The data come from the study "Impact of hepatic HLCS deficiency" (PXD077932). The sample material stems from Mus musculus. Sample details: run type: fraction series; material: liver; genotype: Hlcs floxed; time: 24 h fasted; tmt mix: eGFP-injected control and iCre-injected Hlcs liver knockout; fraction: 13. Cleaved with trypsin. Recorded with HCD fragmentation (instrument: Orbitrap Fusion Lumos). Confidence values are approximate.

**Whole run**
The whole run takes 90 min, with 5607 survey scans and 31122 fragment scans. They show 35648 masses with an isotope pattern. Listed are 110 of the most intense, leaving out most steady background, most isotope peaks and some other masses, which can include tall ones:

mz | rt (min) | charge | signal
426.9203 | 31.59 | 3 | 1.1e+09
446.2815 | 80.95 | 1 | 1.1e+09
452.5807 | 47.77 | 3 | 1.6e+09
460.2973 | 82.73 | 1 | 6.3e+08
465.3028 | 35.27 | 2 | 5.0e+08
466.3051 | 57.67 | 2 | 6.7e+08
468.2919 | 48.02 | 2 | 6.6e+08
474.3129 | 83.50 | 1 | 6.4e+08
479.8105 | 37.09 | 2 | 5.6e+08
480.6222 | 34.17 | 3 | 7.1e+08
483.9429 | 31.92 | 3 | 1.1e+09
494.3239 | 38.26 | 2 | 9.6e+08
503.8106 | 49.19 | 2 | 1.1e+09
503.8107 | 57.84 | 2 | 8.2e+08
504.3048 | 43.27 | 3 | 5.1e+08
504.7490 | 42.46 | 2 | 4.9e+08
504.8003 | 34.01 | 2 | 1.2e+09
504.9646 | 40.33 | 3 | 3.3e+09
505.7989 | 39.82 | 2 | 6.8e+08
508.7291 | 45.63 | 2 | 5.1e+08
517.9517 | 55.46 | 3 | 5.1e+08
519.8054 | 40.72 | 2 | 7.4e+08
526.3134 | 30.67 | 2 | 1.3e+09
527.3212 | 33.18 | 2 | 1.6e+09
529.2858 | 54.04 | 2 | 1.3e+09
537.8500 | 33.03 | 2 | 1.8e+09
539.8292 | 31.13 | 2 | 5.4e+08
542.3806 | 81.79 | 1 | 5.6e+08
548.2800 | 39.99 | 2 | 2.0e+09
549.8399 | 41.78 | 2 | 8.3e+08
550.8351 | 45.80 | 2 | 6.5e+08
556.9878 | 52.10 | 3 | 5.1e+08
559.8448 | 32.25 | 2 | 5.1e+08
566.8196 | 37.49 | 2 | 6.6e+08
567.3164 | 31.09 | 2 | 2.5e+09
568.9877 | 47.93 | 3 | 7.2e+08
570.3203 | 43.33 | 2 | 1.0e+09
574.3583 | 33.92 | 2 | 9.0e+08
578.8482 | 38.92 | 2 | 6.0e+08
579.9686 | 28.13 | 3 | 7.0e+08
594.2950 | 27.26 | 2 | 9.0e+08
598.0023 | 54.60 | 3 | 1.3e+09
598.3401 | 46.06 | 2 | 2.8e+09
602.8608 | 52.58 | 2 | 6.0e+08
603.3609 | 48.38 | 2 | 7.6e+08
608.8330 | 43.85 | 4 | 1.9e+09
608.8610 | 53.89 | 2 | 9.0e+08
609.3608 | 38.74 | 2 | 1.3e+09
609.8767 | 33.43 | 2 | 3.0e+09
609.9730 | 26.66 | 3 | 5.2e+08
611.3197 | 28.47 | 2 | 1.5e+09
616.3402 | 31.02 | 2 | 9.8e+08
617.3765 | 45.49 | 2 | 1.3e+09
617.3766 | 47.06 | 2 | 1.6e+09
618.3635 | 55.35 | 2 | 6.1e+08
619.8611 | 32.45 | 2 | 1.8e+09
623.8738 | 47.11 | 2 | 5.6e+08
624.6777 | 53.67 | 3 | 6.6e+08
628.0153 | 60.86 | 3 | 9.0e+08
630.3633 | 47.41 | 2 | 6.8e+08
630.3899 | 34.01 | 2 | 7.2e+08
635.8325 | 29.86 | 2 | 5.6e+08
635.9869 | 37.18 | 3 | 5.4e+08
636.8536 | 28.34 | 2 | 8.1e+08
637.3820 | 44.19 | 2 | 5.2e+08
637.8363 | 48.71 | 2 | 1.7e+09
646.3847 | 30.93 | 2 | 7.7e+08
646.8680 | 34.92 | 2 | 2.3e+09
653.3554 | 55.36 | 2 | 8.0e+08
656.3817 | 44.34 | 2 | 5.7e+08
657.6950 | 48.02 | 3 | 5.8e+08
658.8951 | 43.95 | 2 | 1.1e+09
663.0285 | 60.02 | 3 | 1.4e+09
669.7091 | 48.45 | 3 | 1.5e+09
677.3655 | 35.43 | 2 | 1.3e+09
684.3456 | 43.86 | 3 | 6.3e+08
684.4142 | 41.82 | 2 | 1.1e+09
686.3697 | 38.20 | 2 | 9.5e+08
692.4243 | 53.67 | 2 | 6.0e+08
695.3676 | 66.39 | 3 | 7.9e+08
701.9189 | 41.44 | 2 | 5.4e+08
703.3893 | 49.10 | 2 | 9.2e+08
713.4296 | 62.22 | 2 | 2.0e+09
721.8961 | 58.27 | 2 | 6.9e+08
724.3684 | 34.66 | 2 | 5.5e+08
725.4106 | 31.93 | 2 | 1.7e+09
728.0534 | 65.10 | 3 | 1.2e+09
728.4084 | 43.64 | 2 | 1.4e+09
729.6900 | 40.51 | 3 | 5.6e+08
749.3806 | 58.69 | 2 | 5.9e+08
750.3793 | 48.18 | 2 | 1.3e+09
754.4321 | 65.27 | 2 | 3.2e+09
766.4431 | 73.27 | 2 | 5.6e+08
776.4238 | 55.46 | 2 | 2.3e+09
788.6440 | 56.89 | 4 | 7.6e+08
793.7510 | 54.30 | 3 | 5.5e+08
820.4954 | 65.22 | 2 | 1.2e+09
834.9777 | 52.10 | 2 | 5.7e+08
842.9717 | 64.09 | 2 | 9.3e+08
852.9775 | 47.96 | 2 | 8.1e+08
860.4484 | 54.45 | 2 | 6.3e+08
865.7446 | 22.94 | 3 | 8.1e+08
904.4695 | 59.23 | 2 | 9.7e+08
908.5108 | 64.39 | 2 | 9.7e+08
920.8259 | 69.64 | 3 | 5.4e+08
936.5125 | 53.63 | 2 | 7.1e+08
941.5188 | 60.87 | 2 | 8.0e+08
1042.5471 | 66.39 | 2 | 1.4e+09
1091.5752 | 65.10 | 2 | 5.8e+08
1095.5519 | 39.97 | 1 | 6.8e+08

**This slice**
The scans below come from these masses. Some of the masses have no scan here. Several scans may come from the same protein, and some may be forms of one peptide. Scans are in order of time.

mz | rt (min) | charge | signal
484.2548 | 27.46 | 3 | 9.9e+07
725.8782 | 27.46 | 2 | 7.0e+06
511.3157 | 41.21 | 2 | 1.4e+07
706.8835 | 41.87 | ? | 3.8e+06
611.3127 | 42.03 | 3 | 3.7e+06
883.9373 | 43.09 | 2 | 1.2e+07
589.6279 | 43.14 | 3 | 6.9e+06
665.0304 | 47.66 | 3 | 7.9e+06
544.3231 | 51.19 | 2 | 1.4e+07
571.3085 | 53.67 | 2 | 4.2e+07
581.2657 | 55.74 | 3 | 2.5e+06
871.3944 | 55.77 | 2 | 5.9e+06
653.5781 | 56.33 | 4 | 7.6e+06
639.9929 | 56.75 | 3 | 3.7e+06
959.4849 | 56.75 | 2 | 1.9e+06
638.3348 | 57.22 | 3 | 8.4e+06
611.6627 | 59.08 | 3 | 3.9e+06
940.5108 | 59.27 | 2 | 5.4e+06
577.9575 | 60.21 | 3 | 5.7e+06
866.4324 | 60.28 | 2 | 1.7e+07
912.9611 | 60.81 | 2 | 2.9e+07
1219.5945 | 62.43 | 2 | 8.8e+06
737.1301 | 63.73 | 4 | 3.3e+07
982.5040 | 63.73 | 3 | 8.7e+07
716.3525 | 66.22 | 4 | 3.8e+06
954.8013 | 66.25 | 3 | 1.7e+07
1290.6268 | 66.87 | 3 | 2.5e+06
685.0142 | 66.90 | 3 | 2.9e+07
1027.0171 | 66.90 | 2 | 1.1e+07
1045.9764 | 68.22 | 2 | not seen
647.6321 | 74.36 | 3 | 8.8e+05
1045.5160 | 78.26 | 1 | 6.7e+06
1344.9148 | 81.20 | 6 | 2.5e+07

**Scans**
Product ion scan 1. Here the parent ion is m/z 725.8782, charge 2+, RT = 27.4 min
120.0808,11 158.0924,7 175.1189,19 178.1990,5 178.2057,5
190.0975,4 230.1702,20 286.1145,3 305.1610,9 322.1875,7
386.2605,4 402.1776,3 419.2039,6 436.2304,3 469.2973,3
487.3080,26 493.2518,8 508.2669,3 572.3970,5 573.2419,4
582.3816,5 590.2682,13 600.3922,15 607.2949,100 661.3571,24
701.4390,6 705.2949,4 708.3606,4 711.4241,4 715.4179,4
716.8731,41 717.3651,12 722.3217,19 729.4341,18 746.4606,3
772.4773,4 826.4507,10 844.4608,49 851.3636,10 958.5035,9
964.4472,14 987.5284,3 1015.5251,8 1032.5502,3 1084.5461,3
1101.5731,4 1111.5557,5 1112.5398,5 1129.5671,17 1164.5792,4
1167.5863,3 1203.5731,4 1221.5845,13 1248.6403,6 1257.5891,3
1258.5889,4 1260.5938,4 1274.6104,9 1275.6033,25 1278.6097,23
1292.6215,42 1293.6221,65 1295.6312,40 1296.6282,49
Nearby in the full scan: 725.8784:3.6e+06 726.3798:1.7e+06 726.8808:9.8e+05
Sequence: EK(+229.16)IEDNGNFR
Estimated confidence: confident, 99%
Source protein: Major urinary protein 11 (Mup11, P04938) (or a close relative)
Ion assignments:
120.0808,immonium F
158.0924,y1-NH3
175.1189,y1
230.1702,whole tag
286.1145,int. NGN
305.1610,y2-NH3
322.1875,y2
419.2039,y3-NH3
436.2304,y3
469.2973,b2-H2O
487.3080,b2
493.2518,y4
508.2669,b7^2+
572.3970,a3
582.3816,b3-H2O
590.2682,y5-NH3
600.3922,b3
607.2949,y5
661.3571,y9^2+
701.4390,a4
705.2949,y6-NH3
711.4241,b4-H2O
715.4179,int. K(+229.16)IED
716.8731,p-H2O^2+
717.3651,p-NH3^2+
722.3217,y6
729.4341,b4
826.4507,b5-H2O
844.4608,b5
851.3636,y7
958.5035,b6
964.4472,y8
987.5284,a7
1015.5251,b7
1101.5731,a8
1111.5557,b8-H2O
1112.5398,b8-NH3
1129.5671,b8

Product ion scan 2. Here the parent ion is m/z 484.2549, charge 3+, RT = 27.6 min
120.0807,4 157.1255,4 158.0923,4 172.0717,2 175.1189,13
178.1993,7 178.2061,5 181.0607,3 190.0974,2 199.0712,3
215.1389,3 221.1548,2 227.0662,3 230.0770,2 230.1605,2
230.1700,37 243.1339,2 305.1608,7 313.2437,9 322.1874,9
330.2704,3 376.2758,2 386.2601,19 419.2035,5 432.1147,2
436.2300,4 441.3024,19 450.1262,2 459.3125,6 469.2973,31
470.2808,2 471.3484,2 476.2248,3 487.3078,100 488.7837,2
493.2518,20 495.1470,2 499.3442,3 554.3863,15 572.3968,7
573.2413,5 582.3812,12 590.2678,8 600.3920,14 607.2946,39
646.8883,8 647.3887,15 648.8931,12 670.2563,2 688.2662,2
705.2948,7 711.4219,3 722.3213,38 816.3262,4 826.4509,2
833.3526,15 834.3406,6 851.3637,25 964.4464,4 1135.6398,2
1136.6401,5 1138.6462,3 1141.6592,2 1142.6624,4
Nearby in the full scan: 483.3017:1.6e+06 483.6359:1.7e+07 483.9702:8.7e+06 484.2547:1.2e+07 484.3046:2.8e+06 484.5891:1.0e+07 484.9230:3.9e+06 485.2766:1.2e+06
Same neutral mass as scan 1, in a different charge state and at about the same time. Recurring here: scan 1's y1, y2, y3, y4, y5, y6, y7 and y8.
Sequence: EK(+229.16)IEDNGNFR
Estimated confidence: confident, 99%
Source protein: Major urinary protein 11 (Mup11, P04938) (or a close relative)
Ion assignments:
120.0807,immonium F
158.0923,y1-NH3
172.0717,int. NG
175.1189,y1
215.1389,int. IE-CO
230.0770,int. DN
230.1700,whole tag
243.1339,int. IE
305.1608,y2-NH3
322.1874,y2
419.2035,y3-NH3
436.2300,y3
459.3125,a2
469.2973,b2-H2O
470.2808,b2-NH3
471.3484,int. K(+229.16)I
476.2248,y4-NH3
487.3078,b2
493.2518,y4
572.3968,a3
582.3812,b3-H2O
590.2678,y5-NH3
600.3920,b3
607.2946,y5
705.2948,y6-NH3
711.4219,b4-H2O
722.3213,y6
826.4509,b5-H2O
833.3526,y7-H2O
834.3406,y7-NH3
851.3637,y7
964.4464,y8

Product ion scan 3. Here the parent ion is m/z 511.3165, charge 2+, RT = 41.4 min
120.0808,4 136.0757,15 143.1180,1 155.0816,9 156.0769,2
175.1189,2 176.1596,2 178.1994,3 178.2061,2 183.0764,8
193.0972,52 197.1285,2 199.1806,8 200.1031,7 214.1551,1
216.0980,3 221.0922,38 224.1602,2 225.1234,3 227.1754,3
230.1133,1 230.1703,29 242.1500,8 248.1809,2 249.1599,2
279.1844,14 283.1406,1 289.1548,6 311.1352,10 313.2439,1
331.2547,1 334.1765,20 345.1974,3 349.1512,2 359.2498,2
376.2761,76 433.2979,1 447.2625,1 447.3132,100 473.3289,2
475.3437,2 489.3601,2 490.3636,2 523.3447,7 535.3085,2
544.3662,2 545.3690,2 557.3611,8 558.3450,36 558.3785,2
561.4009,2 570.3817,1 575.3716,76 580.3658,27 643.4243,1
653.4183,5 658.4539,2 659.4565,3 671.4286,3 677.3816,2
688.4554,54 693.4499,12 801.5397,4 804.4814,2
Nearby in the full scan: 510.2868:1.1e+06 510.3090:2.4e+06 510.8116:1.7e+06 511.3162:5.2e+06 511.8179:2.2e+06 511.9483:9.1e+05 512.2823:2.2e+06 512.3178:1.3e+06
Sequence: GYILQAK(+229.16)
Estimated confidence: confident, 98%
Source protein: Glutamate--cysteine ligase regulatory subunit (Gclm, O09172)
Ion assignments:
136.0757,immonium Y
193.0972,a2
199.1806,int. IL-CO
200.1031,int. QA
214.1551,int. LQ-CO
221.0922,b2
227.1754,int. IL
230.1703,whole tag
242.1500,int. LQ
334.1765,b3
359.2498,y1-NH3
376.2761,y1
447.2625,b4
447.3132,y2
557.3611,y3-H2O
558.3450,y3-NH3
575.3716,y3
671.4286,y4-NH3
688.4554,y4
801.5397,y5

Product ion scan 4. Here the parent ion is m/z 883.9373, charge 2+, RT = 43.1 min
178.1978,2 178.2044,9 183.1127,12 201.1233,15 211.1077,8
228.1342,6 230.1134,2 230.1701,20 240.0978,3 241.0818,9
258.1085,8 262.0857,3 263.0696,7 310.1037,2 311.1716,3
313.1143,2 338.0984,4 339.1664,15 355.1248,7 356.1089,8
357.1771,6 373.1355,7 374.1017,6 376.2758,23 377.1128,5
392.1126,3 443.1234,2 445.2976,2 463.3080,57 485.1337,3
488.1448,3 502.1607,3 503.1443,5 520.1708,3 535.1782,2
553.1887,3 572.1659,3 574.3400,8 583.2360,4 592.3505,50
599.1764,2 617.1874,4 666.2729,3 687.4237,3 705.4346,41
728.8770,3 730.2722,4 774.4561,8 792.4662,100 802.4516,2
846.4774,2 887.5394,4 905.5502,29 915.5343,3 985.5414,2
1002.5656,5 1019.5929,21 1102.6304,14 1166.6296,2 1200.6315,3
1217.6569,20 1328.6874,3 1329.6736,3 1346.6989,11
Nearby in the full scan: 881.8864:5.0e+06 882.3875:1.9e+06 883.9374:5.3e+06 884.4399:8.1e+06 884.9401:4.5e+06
Sequence: EVQEDM(+15.99)NLSLESK(+229.16)
Estimated confidence: confident, 98%
Source protein: Cytochrome P450 7B1 (Cyp7b1, Q60991)
Ion assignments:
201.1233,a2
211.1077,b2-H2O
228.1342,int. VQ
230.1134,int. QE-CO
230.1701,whole tag
240.0978,int. QE-H2O
258.1085,int. QE
262.0857,int. M(+15.99)N
263.0696,int. DM(+15.99)
339.1664,b3-H2O
355.1248,int. QED-H2O
357.1771,b3
373.1355,int. QED
374.1017,int. EDM(+15.99)-H2O
376.2758,y1
377.1128,int. DM(+15.99)N
392.1126,int. EDM(+15.99)
445.2976,y2-H2O
463.3080,y2
520.1708,int. QEDM(+15.99)
574.3400,y3-H2O
583.2360,b5-H2O
592.3505,y3
687.4237,y4-H2O
705.4346,y4
730.2722,b6-H2O
774.4561,y5-H2O
792.4662,y5
887.5394,y6-H2O
905.5502,y6
1002.5656,y7-NH3
1019.5929,y7
1102.6304,y8-CH4SO
1166.6296,y8
1217.6569,y9-CH4SO
1346.6989,y10-CH4SO

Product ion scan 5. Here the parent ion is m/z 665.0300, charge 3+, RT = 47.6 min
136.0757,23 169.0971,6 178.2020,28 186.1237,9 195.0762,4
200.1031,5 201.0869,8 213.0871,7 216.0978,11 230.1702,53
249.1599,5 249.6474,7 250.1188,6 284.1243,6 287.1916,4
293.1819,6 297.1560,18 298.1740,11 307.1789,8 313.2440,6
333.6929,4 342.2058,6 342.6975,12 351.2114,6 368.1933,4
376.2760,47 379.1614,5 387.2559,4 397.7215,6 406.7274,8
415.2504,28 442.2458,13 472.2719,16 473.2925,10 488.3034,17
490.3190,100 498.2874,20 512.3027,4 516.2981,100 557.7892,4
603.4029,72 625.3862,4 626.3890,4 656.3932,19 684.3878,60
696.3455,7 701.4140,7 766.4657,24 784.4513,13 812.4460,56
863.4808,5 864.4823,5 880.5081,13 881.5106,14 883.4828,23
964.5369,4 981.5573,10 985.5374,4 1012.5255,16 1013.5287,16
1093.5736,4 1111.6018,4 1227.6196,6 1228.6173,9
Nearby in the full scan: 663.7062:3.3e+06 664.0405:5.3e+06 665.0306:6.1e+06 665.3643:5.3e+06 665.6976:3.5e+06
Sequence: (+229.16)-GQTPAQAETNYLNK(+229.16)
Estimated confidence: confident, 99%
Source protein: Band 4.1-like protein 5 (Epb41l5, Q8BGS1)
Ion assignments:
136.0757,immonium Y
169.0971,int. PA
200.1031,int. AQ
201.0869,int. AE
216.0978,int. TN
230.1702,whole tag
287.1916,b1
297.1560,int. PAQ
368.1933,int. PAQA
376.2760,y1
379.1614,int. TNY
387.2559,a2
415.2504,b2
473.2925,y2-NH3
488.3034,a3
490.3190,y2
498.2874,b3-H2O
516.2981,b3
603.4029,y3
656.3932,a5
684.3878,b5
766.4657,y4
784.4513,a6
812.4460,b6
863.4808,y5-NH3
864.4823,y5-NH3 M+1
880.5081,y5
881.5106,y5 M+1
883.4828,b7
964.5369,y6-NH3
981.5573,y6
1012.5255,b8
1013.5287,b8 M+1
1093.5736,y7-NH3
1227.6196,b10
1228.6173,b10 M+1

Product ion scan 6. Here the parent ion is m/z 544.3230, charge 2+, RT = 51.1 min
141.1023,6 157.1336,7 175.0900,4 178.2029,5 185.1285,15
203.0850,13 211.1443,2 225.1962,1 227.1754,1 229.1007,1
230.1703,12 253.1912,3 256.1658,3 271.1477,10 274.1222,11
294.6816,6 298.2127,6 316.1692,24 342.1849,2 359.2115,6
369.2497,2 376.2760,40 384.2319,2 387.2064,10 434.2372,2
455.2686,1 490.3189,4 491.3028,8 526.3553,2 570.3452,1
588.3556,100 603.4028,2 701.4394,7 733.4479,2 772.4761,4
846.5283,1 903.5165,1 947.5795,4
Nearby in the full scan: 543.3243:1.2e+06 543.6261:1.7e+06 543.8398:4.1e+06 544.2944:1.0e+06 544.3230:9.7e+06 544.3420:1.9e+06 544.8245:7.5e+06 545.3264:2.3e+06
Sequence: LAMAIPDK(+229.16)
Estimated confidence: confident, 99%
Source protein: 1,4-alpha-glucan-branching enzyme (Gbe1, Q9D6Y9)
Ion assignments:
157.1336,a2
175.0900,int. AM-CO
185.1285,b2
203.0850,int. AM
211.1443,int. IP
230.1703,whole tag
274.1222,int. AMA
316.1692,b3
359.2115,a4
376.2760,y1
387.2064,b4
491.3028,y2
570.3452,y3-H2O
588.3556,y3
701.4394,y4
772.4761,y5
903.5165,y6

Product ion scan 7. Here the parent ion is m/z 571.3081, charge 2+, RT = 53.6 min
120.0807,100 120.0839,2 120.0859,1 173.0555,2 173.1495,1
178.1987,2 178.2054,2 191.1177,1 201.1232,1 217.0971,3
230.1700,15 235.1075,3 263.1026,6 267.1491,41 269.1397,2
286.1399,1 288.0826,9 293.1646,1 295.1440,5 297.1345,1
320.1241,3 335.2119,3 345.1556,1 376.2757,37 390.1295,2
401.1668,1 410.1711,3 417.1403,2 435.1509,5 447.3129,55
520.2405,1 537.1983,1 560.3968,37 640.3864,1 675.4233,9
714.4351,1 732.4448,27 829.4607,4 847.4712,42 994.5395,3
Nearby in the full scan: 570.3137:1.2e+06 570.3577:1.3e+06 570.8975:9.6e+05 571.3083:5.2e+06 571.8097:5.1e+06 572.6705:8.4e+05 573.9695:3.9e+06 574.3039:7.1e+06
Sequence: FFDGDLAK(+229.16)
Estimated confidence: confident, 99%
Source protein: Glucosamine-6-phosphate deaminase 1 (Gnpda1, O88958)
Ion assignments:
120.0807,immonium F
173.0555,int. DG
230.1700,whole tag
235.1075,int. FD-CO
263.1026,int. FD
267.1491,a2
286.1399,int. GDL
288.0826,int. DGD
295.1440,b2
320.1241,int. FDG
376.2757,y1
401.1668,int. DGDL
410.1711,b3
435.1509,int. FDGD
447.3129,y2
560.3968,y3
675.4233,y4
714.4351,y5-H2O
732.4448,y5
829.4607,y6-H2O
847.4712,y6
994.5395,y7

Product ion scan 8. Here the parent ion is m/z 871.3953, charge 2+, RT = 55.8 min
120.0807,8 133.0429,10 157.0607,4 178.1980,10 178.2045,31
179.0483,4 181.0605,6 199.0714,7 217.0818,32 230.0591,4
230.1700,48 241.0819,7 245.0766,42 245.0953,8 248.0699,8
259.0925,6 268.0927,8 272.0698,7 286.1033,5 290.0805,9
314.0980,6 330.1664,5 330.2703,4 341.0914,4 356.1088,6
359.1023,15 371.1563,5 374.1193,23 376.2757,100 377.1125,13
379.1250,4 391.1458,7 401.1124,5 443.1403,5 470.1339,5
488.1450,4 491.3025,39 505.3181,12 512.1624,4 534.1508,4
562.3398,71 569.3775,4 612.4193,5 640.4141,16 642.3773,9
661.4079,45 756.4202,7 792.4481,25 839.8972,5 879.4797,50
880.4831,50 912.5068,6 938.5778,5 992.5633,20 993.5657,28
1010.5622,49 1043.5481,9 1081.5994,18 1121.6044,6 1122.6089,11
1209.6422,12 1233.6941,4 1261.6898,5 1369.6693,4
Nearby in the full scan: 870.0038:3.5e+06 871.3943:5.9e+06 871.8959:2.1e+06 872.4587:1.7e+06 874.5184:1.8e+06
Sequence: DEEC(+57.02)SELSMVADK(+229.16)
Estimated confidence: confident, 99%
Source protein: Major urinary protein 11 (Mup11, P04938) (or a close relative)
Ion assignments:
133.0429,immonium C(cam)
217.0818,a2
230.0591,int. C(+57.02)S-H2O
230.1700,whole tag
241.0819,int. EE-H2O
245.0766,b2
248.0699,int. C(+57.02)S
259.0925,int. EE
272.0698,int. EC(+57.02)-H2O
290.0805,int. EC(+57.02)
330.1664,int. SEL
356.1088,b3-H2O
359.1023,int. EC(+57.02)S-H2O
374.1193,b3
376.2757,y1
377.1125,int. EC(+57.02)S
491.3025,y2
534.1508,b4
562.3398,y3
661.4079,y4
792.4481,y5
879.4797,y6
880.4831,y6 M+1
992.5633,y7
1121.6044,y8

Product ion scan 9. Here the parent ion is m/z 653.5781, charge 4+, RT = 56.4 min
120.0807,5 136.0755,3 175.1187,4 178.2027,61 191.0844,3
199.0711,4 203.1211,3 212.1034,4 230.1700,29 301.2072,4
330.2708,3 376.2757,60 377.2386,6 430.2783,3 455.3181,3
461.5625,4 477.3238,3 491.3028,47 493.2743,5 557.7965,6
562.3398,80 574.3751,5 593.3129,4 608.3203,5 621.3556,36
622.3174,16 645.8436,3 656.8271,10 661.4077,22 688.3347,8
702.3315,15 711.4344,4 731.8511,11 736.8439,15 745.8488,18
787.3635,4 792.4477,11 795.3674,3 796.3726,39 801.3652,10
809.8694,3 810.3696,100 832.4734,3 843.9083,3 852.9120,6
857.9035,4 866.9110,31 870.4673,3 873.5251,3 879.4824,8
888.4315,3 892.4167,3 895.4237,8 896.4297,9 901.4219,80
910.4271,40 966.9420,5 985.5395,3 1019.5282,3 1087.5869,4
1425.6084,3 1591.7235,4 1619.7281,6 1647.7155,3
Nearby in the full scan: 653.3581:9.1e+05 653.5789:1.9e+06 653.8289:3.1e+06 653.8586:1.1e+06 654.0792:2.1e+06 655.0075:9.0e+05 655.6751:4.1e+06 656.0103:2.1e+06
Compared with scan 8, this peptide measures about 869.51 Da heavier. Recurring here: scan 8's y1, y2, y3, y4, y5 and y6.
Sequence: (+229.16)-FHTVRDEEC(+57.02)SELSMVADK(+229.16)
Estimated confidence: confident, 99%
Source protein: Major urinary protein 11 (Mup11, P04938) (or a close relative)
Ion assignments:
120.0807,immonium F
230.1700,whole tag
376.2757,y1
377.2386,b1
491.3028,y2
493.2743,b6^2+
557.7965,b7^2+
562.3398,y3
622.3174,b8^2+
661.4077,y4
702.3315,b9^2+
736.8439,b10-H2O^2+
745.8488,b10^2+
792.4477,y5
801.3652,b11-H2O^2+
810.3696,b11^2+
857.9035,b12-H2O^2+
866.9110,b12^2+
879.4824,y6
901.4219,b13-H2O^2+
910.4271,b13^2+
966.9420,b14-H2O^2+
985.5395,b6
1619.7281,b11

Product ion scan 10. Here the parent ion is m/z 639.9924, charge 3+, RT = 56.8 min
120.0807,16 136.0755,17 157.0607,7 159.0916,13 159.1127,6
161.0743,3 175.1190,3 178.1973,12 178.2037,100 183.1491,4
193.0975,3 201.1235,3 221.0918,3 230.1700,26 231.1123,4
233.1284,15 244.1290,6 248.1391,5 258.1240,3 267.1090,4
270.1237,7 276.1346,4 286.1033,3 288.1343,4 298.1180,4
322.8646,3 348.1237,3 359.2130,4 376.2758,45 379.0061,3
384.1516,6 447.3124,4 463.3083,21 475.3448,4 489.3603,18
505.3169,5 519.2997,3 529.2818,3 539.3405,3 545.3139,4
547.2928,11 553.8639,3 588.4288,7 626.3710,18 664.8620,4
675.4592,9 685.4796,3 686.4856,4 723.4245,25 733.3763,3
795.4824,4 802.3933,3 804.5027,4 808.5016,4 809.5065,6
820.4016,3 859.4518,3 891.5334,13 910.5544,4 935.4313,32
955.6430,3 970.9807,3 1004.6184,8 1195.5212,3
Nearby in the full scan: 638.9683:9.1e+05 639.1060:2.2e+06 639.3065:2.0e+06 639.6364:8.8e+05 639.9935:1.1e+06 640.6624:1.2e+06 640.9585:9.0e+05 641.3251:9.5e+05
Sequence: (+229.16)-ESTWSDPYPYSK(+229.16)
Estimated confidence: confident, 99%
Source protein: 3 beta-hydroxysteroid dehydrogenase/Delta 5-->4-isomerase type 3 (Hsd3b3, P26150) (or a close relative)
Ion assignments:
136.0755,immonium Y
159.0916,immonium W
230.1700,whole tag
359.2130,b1
376.2758,y1
463.3083,y2
519.2997,a3
529.2818,b3-H2O
547.2928,b3
626.3710,y3
723.4245,y4
733.3763,b4
802.3933,b5-H2O
820.4016,b5
935.4313,b6

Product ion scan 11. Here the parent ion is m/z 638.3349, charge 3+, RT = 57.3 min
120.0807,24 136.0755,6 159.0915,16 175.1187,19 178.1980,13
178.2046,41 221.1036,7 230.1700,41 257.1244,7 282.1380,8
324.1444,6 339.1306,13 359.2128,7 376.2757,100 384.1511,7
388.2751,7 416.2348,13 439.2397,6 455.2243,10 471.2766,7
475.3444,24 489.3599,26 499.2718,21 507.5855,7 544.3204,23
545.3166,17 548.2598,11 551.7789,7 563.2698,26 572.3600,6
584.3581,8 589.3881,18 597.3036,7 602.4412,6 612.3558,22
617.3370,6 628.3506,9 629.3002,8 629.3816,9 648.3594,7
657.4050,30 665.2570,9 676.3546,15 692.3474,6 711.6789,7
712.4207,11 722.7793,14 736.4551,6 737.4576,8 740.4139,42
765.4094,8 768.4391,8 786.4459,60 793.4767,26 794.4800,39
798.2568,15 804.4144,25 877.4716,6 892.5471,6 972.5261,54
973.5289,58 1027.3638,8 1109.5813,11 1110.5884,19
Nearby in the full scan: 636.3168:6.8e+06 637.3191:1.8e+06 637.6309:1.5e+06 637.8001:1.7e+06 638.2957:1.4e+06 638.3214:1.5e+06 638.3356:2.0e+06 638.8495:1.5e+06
Sequence: (+229.16)-EGM(+15.99)LQHWELGQALR
Estimated confidence: confident, 99%
Source protein: Lysosomal acid phosphatase (Acp2, P24638)
Ion assignments:
159.0915,immonium W
175.1187,y1
230.1700,whole tag
257.1244,int. GQA
359.2128,b1
416.2348,b2
499.2718,b3-CH4SO
544.3204,y5
563.2698,b3
612.3558,b4-CH4SO
648.3594,a4
657.4050,y6
676.3546,b4
740.4139,b5-CH4SO
768.4391,y7-H2O
786.4459,y7
804.4144,b5
877.4716,b6-CH4SO
972.5261,y8
973.5289,y8 M+1
1109.5813,y9

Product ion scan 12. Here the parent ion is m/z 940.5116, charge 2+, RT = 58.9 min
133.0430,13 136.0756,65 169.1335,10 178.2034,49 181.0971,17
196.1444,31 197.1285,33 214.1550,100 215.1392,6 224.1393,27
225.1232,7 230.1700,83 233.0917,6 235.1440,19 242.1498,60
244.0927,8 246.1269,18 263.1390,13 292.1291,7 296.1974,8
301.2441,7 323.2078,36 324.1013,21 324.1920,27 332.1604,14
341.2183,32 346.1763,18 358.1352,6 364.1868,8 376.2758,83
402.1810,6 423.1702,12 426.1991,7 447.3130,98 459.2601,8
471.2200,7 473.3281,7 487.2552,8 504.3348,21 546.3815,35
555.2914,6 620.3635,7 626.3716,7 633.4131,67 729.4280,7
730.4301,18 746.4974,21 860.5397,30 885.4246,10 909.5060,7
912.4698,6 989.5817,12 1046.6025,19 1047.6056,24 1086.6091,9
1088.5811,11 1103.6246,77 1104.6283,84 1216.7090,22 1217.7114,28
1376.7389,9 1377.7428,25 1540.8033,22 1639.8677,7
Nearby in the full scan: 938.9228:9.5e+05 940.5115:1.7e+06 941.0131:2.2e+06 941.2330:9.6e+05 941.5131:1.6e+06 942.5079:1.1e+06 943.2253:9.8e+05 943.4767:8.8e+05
Sequence: QIVYC(+57.02)IGGENLSVAK(+229.16)
Estimated confidence: confident, 99%
Source protein: 26S proteasome non-ATPase regulatory subunit 5 (Psmd5, Q8BJY1)
Ion assignments:
133.0430,immonium C(cam)
136.0756,immonium Y
214.1550,a2
224.1393,b2-H2O
225.1232,b2-NH3
230.1700,whole tag
235.1440,int. VY-CO
242.1498,b2
244.0927,int. EN
263.1390,int. VY
323.2078,b3-H2O
324.1013,int. YC(+57.02)
324.1920,b3-NH3
341.2183,b3
358.1352,int. GGEN
376.2758,y1
423.1702,int. VYC(+57.02)
447.3130,y2
487.2552,b4-NH3
546.3815,y3
633.4131,y4
746.4974,y5
860.5397,y6
989.5817,y7
1046.6025,y8
1047.6056,y8 M+1
1103.6246,y9
1104.6283,y9 M+1
1216.7090,y10
1217.7114,y10 M+1
1376.7389,y11

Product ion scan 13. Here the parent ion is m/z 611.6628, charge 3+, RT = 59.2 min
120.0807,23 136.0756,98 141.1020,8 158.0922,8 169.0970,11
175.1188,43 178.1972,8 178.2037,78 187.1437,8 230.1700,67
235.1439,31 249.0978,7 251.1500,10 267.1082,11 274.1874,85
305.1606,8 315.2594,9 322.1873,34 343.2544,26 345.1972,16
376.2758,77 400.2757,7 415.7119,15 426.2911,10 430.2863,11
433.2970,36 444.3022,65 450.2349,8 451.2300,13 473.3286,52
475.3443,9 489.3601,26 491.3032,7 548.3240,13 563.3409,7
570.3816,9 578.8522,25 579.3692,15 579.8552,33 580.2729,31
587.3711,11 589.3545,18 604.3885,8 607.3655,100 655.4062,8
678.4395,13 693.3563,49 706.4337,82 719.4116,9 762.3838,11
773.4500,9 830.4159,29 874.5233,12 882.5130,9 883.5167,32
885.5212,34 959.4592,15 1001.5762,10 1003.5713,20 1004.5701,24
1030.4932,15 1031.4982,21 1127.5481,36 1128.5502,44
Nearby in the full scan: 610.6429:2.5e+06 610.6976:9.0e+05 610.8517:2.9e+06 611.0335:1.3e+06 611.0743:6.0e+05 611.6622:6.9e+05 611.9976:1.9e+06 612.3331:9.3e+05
Sequence: (+229.16)-ITYVPAEHLEEFR
Estimated confidence: confident, 99%
Source protein: Multiple PDZ domain protein (Mpdz, Q8VBX6)
Ion assignments:
120.0807,immonium F
136.0756,immonium Y
141.1020,int. PA-CO
158.0922,y1-NH3
169.0970,int. PA
175.1188,y1
230.1700,whole tag
249.0978,int. EH-H2O
251.1500,int. HL
267.1082,int. EH
305.1606,y2-NH3
315.2594,a1
322.1873,y2
343.2544,b1
415.7119,y6^2+
426.2911,b2-H2O
444.3022,b2
451.2300,y3
579.3692,a3
580.2729,y4
589.3545,b3-H2O
607.3655,b3
678.4395,a4
693.3563,y5
706.4337,b4
830.4159,y6
874.5233,b6
959.4592,y7
1003.5713,b7
1004.5701,b7 M+1
1030.4932,y8
1127.5481,y9
1128.5502,y9 M+1

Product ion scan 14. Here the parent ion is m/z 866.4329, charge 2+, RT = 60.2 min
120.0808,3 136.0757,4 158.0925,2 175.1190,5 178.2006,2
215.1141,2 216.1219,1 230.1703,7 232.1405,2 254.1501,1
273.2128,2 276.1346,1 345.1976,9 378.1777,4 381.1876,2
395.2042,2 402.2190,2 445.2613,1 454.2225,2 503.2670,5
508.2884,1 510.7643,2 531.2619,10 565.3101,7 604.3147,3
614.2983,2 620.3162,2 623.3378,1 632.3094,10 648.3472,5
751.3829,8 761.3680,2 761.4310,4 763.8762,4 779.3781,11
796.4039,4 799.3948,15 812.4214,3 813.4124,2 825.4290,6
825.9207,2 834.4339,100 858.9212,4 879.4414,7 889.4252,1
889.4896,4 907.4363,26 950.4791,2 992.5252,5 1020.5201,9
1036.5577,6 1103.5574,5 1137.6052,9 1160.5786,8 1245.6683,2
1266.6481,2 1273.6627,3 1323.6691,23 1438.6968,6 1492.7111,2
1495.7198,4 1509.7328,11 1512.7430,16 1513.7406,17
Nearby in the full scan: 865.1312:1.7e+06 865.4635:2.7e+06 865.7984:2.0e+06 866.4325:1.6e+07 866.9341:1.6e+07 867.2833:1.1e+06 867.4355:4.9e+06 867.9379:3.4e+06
Sequence: (+229.16)-DGETFQLM(+15.99)GLYGR
Estimated confidence: confident, 99%
Source protein: Major urinary protein 11 (Mup11, P04938) (or a close relative)
Ion assignments:
120.0808,immonium F
136.0757,immonium Y
158.0925,y1-NH3
175.1190,y1
215.1141,y2-NH3
230.1703,whole tag
232.1405,y2
345.1976,b1
378.1777,y3-NH3
395.2042,y3
402.2190,b2
503.2670,a3
508.2884,y4
531.2619,b3
565.3101,y5
604.3147,a4
614.2983,b4-H2O
632.3094,b4
648.3472,y6-CH4SO
751.3829,a5
761.3680,b5-H2O
761.4310,y7-CH4SO
779.3781,b5
825.4290,y7
834.4339,p-CH4SO^2+
879.4414,a6
889.4252,b6-H2O
889.4896,y8-CH4SO
907.4363,b6
992.5252,a7
1020.5201,b7
1036.5577,y9-CH4SO
1103.5574,b8-CH4SO
1137.6052,y10-CH4SO
1160.5786,b9-CH4SO
1266.6481,y11-CH4SO
1273.6627,b10-CH4SO
1323.6691,y12-CH4SO

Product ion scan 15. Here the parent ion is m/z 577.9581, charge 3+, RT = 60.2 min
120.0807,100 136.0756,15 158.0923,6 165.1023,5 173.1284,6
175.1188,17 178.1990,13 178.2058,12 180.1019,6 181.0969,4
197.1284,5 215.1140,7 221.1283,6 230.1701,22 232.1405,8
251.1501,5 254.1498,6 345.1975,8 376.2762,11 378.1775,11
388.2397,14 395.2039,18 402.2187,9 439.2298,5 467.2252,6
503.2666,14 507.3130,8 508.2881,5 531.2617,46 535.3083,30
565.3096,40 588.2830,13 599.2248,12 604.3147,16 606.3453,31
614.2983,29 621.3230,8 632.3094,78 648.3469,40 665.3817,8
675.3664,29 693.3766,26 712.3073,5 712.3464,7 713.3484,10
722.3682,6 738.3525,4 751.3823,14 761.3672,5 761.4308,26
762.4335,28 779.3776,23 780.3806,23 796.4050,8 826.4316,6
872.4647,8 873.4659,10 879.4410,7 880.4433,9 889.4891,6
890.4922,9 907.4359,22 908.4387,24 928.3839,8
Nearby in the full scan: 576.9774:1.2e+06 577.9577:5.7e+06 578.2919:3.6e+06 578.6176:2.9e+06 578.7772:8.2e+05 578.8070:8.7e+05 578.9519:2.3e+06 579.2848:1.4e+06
Same neutral mass as scan 14, at another charge and at about the same time. Recurring here: scan 14's b4, b5, b6, y1, y2, y3, y4 and y5.
Sequence: (+229.16)-DGETFQLM(+15.99)GLYGR
Estimated confidence: confident, 99%
Source protein: Major urinary protein 11 (Mup11, P04938) (or a close relative)
Ion assignments:
120.0807,immonium F
136.0756,immonium Y
158.0923,y1-NH3
175.1188,y1
215.1140,y2-NH3
230.1701,whole tag
232.1405,y2
345.1975,b1
378.1775,y3-NH3
395.2039,y3
402.2187,b2
503.2666,a3
508.2881,y4
531.2617,b3
565.3096,y5
604.3147,a4
614.2983,b4-H2O
632.3094,b4
648.3469,y6-CH4SO
712.3464,y6
751.3823,a5
761.3672,b5-H2O
761.4308,y7-CH4SO
779.3776,b5
780.3806,b5 M+1
879.4410,a6
889.4891,y8-CH4SO
907.4359,b6
908.4387,b6 M+1

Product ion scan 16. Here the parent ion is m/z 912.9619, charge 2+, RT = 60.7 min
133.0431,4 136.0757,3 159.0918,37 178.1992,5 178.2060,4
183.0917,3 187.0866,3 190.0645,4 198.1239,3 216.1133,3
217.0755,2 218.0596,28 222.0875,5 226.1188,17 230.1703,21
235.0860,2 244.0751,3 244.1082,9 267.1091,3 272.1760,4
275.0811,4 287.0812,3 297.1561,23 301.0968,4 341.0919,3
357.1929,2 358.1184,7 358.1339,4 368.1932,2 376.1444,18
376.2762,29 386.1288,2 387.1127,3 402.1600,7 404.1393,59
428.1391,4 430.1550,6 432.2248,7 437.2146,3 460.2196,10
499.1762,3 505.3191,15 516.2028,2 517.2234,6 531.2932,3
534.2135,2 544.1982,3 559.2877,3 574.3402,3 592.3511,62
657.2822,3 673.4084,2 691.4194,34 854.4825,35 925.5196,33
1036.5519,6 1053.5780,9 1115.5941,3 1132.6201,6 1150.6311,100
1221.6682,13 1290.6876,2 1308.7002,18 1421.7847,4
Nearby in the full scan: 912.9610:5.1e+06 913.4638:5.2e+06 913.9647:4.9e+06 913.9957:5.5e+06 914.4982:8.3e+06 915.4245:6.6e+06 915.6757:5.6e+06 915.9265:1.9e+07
Sequence: C(+57.02)GWLSAPQAYVSEK(+229.16)
Estimated confidence: confident, 99%
Source protein: 1,4-alpha-glucan-branching enzyme (Gbe1, Q9D6Y9)
Ion assignments:
133.0431,a1
136.0757,immonium Y
159.0918,immonium W
190.0645,a2
198.1239,int. PQ-CO
216.1133,int. GW-CO
218.0596,b2
226.1188,int. PQ
230.1703,whole tag
244.1082,int. GW
297.1561,int. APQ
357.1929,int. GWL
368.1932,int. APQA
376.1444,a3
376.2762,y1
386.1288,b3-H2O
404.1393,b3
460.2196,int. PQAY
505.3191,y2
517.2234,b4
559.2877,int. PQAYV
574.3402,y3-H2O
592.3511,y3
657.2822,b6-H2O
673.4084,y4-H2O
691.4194,y4
854.4825,y5
925.5196,y6
1036.5519,y7-NH3
1053.5780,y7
1132.6201,y8-H2O
1150.6311,y8
1221.6682,y9
1290.6876,y10-H2O
1308.7002,y10
1421.7847,y11

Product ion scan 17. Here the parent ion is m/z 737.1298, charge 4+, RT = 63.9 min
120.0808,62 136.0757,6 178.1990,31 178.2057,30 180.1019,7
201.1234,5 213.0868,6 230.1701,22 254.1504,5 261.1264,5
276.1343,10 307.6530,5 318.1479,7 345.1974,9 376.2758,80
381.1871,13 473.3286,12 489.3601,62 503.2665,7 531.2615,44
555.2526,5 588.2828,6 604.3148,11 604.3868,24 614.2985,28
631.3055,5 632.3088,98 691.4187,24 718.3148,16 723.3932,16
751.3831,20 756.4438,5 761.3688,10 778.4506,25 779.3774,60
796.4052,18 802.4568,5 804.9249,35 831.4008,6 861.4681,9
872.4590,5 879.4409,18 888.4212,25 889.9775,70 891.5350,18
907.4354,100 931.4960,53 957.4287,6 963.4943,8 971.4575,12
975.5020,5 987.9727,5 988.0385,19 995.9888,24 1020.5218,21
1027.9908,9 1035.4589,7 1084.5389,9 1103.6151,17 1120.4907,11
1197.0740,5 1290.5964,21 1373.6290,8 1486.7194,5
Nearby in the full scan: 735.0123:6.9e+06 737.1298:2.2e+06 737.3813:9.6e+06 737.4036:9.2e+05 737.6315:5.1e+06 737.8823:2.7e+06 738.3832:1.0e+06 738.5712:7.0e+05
Compared with scan 15, this peptide measures about 1213.64 Da heavier. Recurring here: that scan's b1, b3, b4, b5 and b6.
Sequence: (+229.16)-DGETFQLM(+15.99)GLYGREPDLSSDIK(+229.16)
Estimated confidence: confident, 99%
Source protein: Major urinary protein 11 (Mup11, P04938) (or a close relative)
Ion assignments:
120.0808,immonium F
136.0757,immonium Y
201.1234,int. LS
213.0868,int. PD
230.1701,whole tag
261.1264,int. LM(+15.99)
276.1343,int. FQ
318.1479,int. LM(+15.99)G
345.1974,b1
376.2758,y1
489.3601,y2
503.2665,a3
531.2615,b3
604.3148,a4
604.3868,y3
614.2985,b4-H2O
632.3088,b4
691.4187,y4
723.3932,y11^2+
751.3831,a5
761.3688,b5-H2O
778.4506,y5
779.3774,b5
796.4052,y12-NH3^2+
804.9249,y12^2+
861.4681,y13^2+
879.4409,a6
889.9775,y14^2+
891.5350,y6
907.4354,b6
931.4960,y15-CH4SO^2+
963.4943,y15^2+
1020.5218,b7
1027.9908,b16^2+
1084.5389,b17^2+
1103.6151,y8

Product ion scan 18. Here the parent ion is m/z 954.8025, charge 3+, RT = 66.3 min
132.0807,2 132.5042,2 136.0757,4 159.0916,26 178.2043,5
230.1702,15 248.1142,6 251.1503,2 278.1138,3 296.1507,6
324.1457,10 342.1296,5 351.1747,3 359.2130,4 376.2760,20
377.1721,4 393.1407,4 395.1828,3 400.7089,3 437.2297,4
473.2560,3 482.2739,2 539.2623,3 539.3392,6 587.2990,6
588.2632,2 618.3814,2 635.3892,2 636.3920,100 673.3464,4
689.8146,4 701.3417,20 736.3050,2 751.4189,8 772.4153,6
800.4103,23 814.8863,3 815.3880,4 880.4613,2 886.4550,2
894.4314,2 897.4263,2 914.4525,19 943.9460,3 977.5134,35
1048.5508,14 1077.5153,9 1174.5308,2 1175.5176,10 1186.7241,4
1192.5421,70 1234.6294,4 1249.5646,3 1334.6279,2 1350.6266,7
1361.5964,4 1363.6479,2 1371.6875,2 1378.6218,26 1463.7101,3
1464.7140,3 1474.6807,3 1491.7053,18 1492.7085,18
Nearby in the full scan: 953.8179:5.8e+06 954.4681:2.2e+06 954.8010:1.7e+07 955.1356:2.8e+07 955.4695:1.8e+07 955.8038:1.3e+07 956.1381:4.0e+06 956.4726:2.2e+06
Sequence: (+229.16)-ENNNVNYDWIHWAPEDPYK(+229.16)
Estimated confidence: confident, 99%
Source protein: 1,4-alpha-glucan-branching enzyme (Gbe1, Q9D6Y9)
Ion assignments:
136.0757,immonium Y
159.0916,immonium W
230.1702,whole tag
251.1503,int. IH
278.1138,int. NY
296.1507,int. HW-CO
324.1457,int. HW
342.1296,int. PED
359.2130,b1
376.2760,y1
393.1407,int. NYD
395.1828,int. HWA
437.2297,int. WIH
473.2560,b2
539.3392,y2
587.2990,b3
618.3814,y3-H2O
636.3920,y3
673.3464,a4
701.3417,b4
751.4189,y4
772.4153,a5
800.4103,b5
814.8863,b11^2+
815.3880,b11^2+ M+1
880.4613,y5
886.4550,a6
897.4263,b6-NH3
914.4525,b6
977.5134,y6
1048.5508,y7
1077.5153,b7
1174.5308,b8-H2O
1175.5176,b8-NH3
1192.5421,b8
1234.6294,y8
1350.6266,a9
1361.5964,b9-NH3
1371.6875,y9
1378.6218,b9
1463.7101,a10
1464.7140,a10 M+1
1474.6807,b10-NH3
1491.7053,b10
1492.7085,b10 M+1

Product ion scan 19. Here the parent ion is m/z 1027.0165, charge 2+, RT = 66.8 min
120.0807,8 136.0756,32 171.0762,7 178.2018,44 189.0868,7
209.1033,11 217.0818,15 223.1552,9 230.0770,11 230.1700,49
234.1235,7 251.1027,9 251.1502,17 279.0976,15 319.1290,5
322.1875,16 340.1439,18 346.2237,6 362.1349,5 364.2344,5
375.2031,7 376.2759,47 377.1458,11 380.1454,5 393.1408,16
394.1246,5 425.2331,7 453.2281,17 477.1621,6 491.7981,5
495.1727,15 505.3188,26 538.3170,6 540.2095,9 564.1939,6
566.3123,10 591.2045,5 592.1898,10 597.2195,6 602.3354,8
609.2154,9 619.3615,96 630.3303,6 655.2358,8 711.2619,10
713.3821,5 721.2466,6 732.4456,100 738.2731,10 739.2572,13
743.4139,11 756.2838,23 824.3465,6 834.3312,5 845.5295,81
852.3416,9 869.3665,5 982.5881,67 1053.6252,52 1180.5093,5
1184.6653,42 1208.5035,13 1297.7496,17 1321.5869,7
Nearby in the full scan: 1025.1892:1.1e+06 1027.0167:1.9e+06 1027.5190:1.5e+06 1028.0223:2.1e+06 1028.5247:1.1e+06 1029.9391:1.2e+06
Sequence: TDYDNFLMAHLINEK(+229.16)
Estimated confidence: confident, 99%
Source protein: Major urinary protein 11 (Mup11, P04938) (or a close relative)
Ion assignments:
120.0807,immonium F
136.0756,immonium Y
189.0868,a2
209.1033,int. AH
217.0818,b2
223.1552,int. HL-CO
230.0770,int. DN
230.1700,whole tag
251.1027,int. DY-CO
251.1502,int. HL
279.0976,int. DY
322.1875,int. AHL
340.1439,int. MAH
362.1349,b3-H2O
364.2344,int. HLI
375.2031,int. NFL
376.2759,y1
377.1458,int. DNF
380.1454,b3
393.1408,int. YDN
394.1246,int. DYD
453.2281,int. LMAH
477.1621,b4-H2O
495.1727,b4
505.3188,y2
540.2095,int. YDNF
591.2045,b5-H2O
592.1898,b5-NH3
602.3354,y3-NH3
609.2154,b5
619.3615,y3
732.4456,y4
738.2731,b6-H2O
739.2572,b6-NH3
756.2838,b6
845.5295,y5
852.3416,b7-NH3
869.3665,b7
982.5881,y6
1053.6252,y7
1180.5093,a10
1184.6653,y8
1208.5035,b10
1297.7496,y9
1321.5869,b11

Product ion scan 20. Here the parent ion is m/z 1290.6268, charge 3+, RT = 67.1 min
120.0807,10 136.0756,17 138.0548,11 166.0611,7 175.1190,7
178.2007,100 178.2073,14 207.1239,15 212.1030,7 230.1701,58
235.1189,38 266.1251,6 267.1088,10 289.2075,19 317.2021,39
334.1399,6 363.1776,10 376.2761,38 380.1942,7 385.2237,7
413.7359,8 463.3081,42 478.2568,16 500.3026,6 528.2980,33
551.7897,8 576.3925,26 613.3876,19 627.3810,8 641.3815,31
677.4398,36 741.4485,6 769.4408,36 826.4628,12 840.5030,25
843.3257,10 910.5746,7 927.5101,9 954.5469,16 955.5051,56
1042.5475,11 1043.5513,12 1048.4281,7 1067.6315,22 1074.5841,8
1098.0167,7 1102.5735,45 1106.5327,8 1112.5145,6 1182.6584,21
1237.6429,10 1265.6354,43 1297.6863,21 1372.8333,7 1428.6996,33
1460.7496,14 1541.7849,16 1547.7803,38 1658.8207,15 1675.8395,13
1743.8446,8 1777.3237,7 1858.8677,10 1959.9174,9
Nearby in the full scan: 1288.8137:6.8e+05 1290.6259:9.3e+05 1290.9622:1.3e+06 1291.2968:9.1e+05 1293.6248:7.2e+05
Sequence: (+229.16)-SPNIQGEFYYISDDTPHQSYDDLNYTLSK(+229.16) selected as M+1
Estimated confidence: confident, 99%
Source protein: 3 beta-hydroxysteroid dehydrogenase/Delta 5-->4-isomerase type 3 (Hsd3b3, P26150) (or a close relative)
Ion assignments:
120.0807,immonium F
136.0756,immonium Y
207.1239,int. PH-CO
212.1030,int. PN
230.1701,whole tag
235.1189,int. PH
266.1251,int. HQ
289.2075,a1
317.2021,b1
334.1399,int. GEF
363.1776,int. PHQ
376.2761,y1
463.3081,y2
500.3026,a3
528.2980,b3
576.3925,y3
613.3876,a4
641.3815,b4
677.4398,y4
741.4485,a5
769.4408,b5
826.4628,b6
840.5030,y5
927.5101,a7
954.5469,y6
955.5051,b7
1067.6315,y7
1074.5841,a8
1102.5735,b8
1112.5145,y17-NH3^2+
1182.6584,y8
1237.6429,a9
1265.6354,b9
1297.6863,y9
1428.6996,b10
1460.7496,y10
1541.7849,b11
1547.7803,y11
1658.8207,y12-NH3
1675.8395,y12
1743.8446,b13
1858.8677,b14
1959.9174,b15

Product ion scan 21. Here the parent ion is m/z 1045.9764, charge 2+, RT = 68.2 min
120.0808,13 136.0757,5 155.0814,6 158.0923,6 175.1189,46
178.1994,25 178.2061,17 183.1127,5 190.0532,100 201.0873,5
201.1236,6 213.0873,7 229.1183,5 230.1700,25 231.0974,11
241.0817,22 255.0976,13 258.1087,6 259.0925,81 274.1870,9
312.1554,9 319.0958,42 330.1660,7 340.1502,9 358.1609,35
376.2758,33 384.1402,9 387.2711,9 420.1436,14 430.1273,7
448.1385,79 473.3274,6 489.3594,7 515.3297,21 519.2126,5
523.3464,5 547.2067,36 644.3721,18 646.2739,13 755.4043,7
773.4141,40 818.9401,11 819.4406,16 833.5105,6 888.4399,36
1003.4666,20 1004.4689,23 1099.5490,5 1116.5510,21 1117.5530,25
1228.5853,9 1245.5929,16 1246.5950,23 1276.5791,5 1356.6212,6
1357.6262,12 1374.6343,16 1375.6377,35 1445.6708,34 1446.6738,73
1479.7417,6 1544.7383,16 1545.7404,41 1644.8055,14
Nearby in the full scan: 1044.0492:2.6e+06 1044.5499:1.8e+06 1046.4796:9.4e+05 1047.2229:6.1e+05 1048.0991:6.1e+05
Sequence: (+42.01)-M(+15.99)EEVVAEELDDEEQLVR
Estimated confidence: confident, 99%
Source protein: Deubiquitinase OTUD6B (Otud6b, Q8K2H2)
Ion assignments:
158.0923,y1-NH3
175.1189,y1
190.0532,b1
201.0873,int. AE
201.1236,int. EV-CO
229.1183,int. EV
231.0974,int. EE-CO
241.0817,int. EE-H2O
255.0976,b2-CH4SO
258.1087,int. EQ
259.0925,int. EE
274.1870,y2
319.0958,b2
340.1502,int. EEV-H2O
358.1609,int. EEV
384.1402,b3-CH4SO
387.2711,y3
420.1436,a3
430.1273,b3-H2O
448.1385,b3
515.3297,y4
519.2126,a4
547.2067,b4
644.3721,y5
646.2739,b5
755.4043,y6-H2O
773.4141,y6
888.4399,y7
1003.4666,y8
1004.4689,y8 M+1
1116.5510,y9
1117.5530,y9 M+1
1245.5929,y10
1246.5950,y10 M+1
1356.6212,y11-H2O
1374.6343,y11
1445.6708,y12
1544.7383,y13

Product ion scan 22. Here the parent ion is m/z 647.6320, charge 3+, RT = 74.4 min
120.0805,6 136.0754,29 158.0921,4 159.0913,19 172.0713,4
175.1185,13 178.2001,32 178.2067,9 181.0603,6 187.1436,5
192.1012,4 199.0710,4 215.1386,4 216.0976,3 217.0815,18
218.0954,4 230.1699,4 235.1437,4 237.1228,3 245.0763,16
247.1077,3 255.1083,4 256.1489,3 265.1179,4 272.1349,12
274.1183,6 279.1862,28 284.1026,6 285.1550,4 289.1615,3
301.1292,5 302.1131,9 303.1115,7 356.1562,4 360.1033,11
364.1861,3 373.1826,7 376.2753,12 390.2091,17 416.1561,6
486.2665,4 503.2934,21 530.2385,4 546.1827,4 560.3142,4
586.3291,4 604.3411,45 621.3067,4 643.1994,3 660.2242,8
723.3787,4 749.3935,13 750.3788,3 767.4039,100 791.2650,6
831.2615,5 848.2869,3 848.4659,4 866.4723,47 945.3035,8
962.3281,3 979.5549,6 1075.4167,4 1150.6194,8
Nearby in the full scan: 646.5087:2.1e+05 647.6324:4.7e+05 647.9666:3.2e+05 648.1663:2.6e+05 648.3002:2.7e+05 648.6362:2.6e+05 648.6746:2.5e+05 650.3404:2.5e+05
Sequence: DEDWNMGNIVYTLTNR
Estimated confidence: confident, 99%
Source protein: 1,4-alpha-glucan-branching enzyme (Gbe1, Q9D6Y9)
Ion assignments:
136.0754,immonium Y
158.0921,y1-NH3
159.0913,immonium W
172.0713,int. GN
175.1185,y1
187.1436,int. TL-CO
215.1386,int. TL
216.0976,int. TN
217.0815,a2
237.1228,int. YT-CO
245.0763,b2
247.1077,int. YT-H2O
265.1179,int. YT
272.1349,y2-NH3
274.1183,int. DW-CO
285.1550,int. GNI
289.1615,y2
301.1292,int. WN
302.1131,int. DW
303.1115,int. NMG
360.1033,b3
364.1861,int. VYT
373.1826,y3-NH3
390.2091,y3
416.1561,int. DWN
486.2665,y4-NH3
503.2934,y4
546.1827,b4
586.3291,y5-H2O
604.3411,y5
643.1994,b5-NH3
660.2242,b5
749.3935,y6-H2O
750.3788,y6-NH3
767.4039,y6
791.2650,b6
831.2615,b7-NH3
848.2869,b7
848.4659,y7-H2O
866.4723,y7
945.3035,b8-NH3
962.3281,b8
979.5549,y8
1075.4167,b9
1150.6194,y10

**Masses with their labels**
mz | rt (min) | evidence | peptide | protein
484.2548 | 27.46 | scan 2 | EK(+229.16)IEDNGNFR | Mup11 (or a close relative)
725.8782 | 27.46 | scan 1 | EK(+229.16)IEDNGNFR | Mup11 (or a close relative)
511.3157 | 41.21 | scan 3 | GYILQAK(+229.16) | Gclm
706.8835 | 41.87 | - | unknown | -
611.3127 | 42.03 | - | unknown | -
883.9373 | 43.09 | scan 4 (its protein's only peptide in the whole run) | EVQEDM(+15.99)NLSLESK(+229.16) | Cyp7b1 (rests on one peptide)
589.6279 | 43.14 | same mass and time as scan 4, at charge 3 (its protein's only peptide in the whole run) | EVQEDM(+15.99)NLSLESK(+229.16) | Cyp7b1 (rests on one peptide)
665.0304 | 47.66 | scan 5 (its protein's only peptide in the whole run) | (+229.16)-GQTPAQAETNYLNK(+229.16) | Epb41l5 (rests on one peptide)
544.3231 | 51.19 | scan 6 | LAMAIPDK(+229.16) | Gbe1
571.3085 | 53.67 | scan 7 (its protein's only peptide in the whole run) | FFDGDLAK(+229.16) | Gnpda1 (rests on one peptide)
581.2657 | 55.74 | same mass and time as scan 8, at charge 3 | DEEC(+57.02)SELSMVADK(+229.16) | Mup11 (or a close relative)
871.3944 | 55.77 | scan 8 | DEEC(+57.02)SELSMVADK(+229.16) | Mup11 (or a close relative)
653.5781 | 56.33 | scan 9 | (+229.16)-FHTVRDEEC(+57.02)SELSMVADK(+229.16) | Mup11 (or a close relative)
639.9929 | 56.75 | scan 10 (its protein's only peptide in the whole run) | (+229.16)-ESTWSDPYPYSK(+229.16) | Hsd3b3 (or a close relative) (rests on one peptide)
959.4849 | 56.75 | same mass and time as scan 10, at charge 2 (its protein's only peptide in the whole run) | (+229.16)-ESTWSDPYPYSK(+229.16) | Hsd3b3 (or a close relative) (rests on one peptide)
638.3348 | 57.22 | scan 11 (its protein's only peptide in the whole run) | (+229.16)-EGM(+15.99)LQHWELGQALR | Acp2 (rests on one peptide)
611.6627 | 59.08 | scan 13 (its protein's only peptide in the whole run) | (+229.16)-ITYVPAEHLEEFR | Mpdz (rests on one peptide)
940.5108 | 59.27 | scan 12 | QIVYC(+57.02)IGGENLSVAK(+229.16) | Psmd5
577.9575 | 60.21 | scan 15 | (+229.16)-DGETFQLM(+15.99)GLYGR | Mup11 (or a close relative)
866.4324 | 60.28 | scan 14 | (+229.16)-DGETFQLM(+15.99)GLYGR | Mup11 (or a close relative)
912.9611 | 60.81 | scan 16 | C(+57.02)GWLSAPQAYVSEK(+229.16) | Gbe1
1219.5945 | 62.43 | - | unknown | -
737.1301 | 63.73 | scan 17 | (+229.16)-DGETFQLM(+15.99)GLYGREPDLSSDIK(+229.16) | Mup11 (or a close relative)
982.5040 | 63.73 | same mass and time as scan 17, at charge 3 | (+229.16)-DGETFQLM(+15.99)GLYGREPDLSSDIK(+229.16) | Mup11 (or a close relative)
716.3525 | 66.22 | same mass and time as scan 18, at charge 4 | (+229.16)-ENNNVNYDWIHWAPEDPYK(+229.16) | Gbe1
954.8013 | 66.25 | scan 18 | (+229.16)-ENNNVNYDWIHWAPEDPYK(+229.16) | Gbe1
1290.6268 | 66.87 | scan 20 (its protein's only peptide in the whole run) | (+229.16)-SPNIQGEFYYISDDTPHQSYDDLNYTLSK(+229.16) selected as M+1 | Hsd3b3 (or a close relative) (rests on one peptide)
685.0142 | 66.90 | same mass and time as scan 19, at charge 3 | TDYDNFLMAHLINEK(+229.16) | Mup11 (or a close relative)
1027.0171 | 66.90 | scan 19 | TDYDNFLMAHLINEK(+229.16) | Mup11 (or a close relative)
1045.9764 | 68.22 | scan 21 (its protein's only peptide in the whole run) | (+42.01)-M(+15.99)EEVVAEELDDEEQLVR | Otud6b (rests on one peptide)
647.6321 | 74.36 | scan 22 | DEDWNMGNIVYTLTNR | Gbe1
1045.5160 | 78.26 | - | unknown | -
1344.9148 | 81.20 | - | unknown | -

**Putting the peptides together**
- Scans 1, 2, 8, 9, 14, 15, 17 and 19: 6 peptides of Major urinary protein 11 (Mup11, P04938). These scans cover residues 49-58, 75-92 and 114-150 of its 181 residues. Each could also come from a close relative.
- Scans 6, 16, 18 and 22: 4 peptides of 1,4-alpha-glucan-branching enzyme (Gbe1, Q9D6Y9). These scans cover residues 167-185, 435-442, 452-467 and 594-607 of its 702 residues.
- Scans 10 and 20: 2 peptides of 3 beta-hydroxysteroid dehydrogenase/Delta 5-->4-isomerase type 3 (Hsd3b3, P26150). These scans cover residues 148-159 and 246-274 of its 373 residues. Each could also come from a close relative.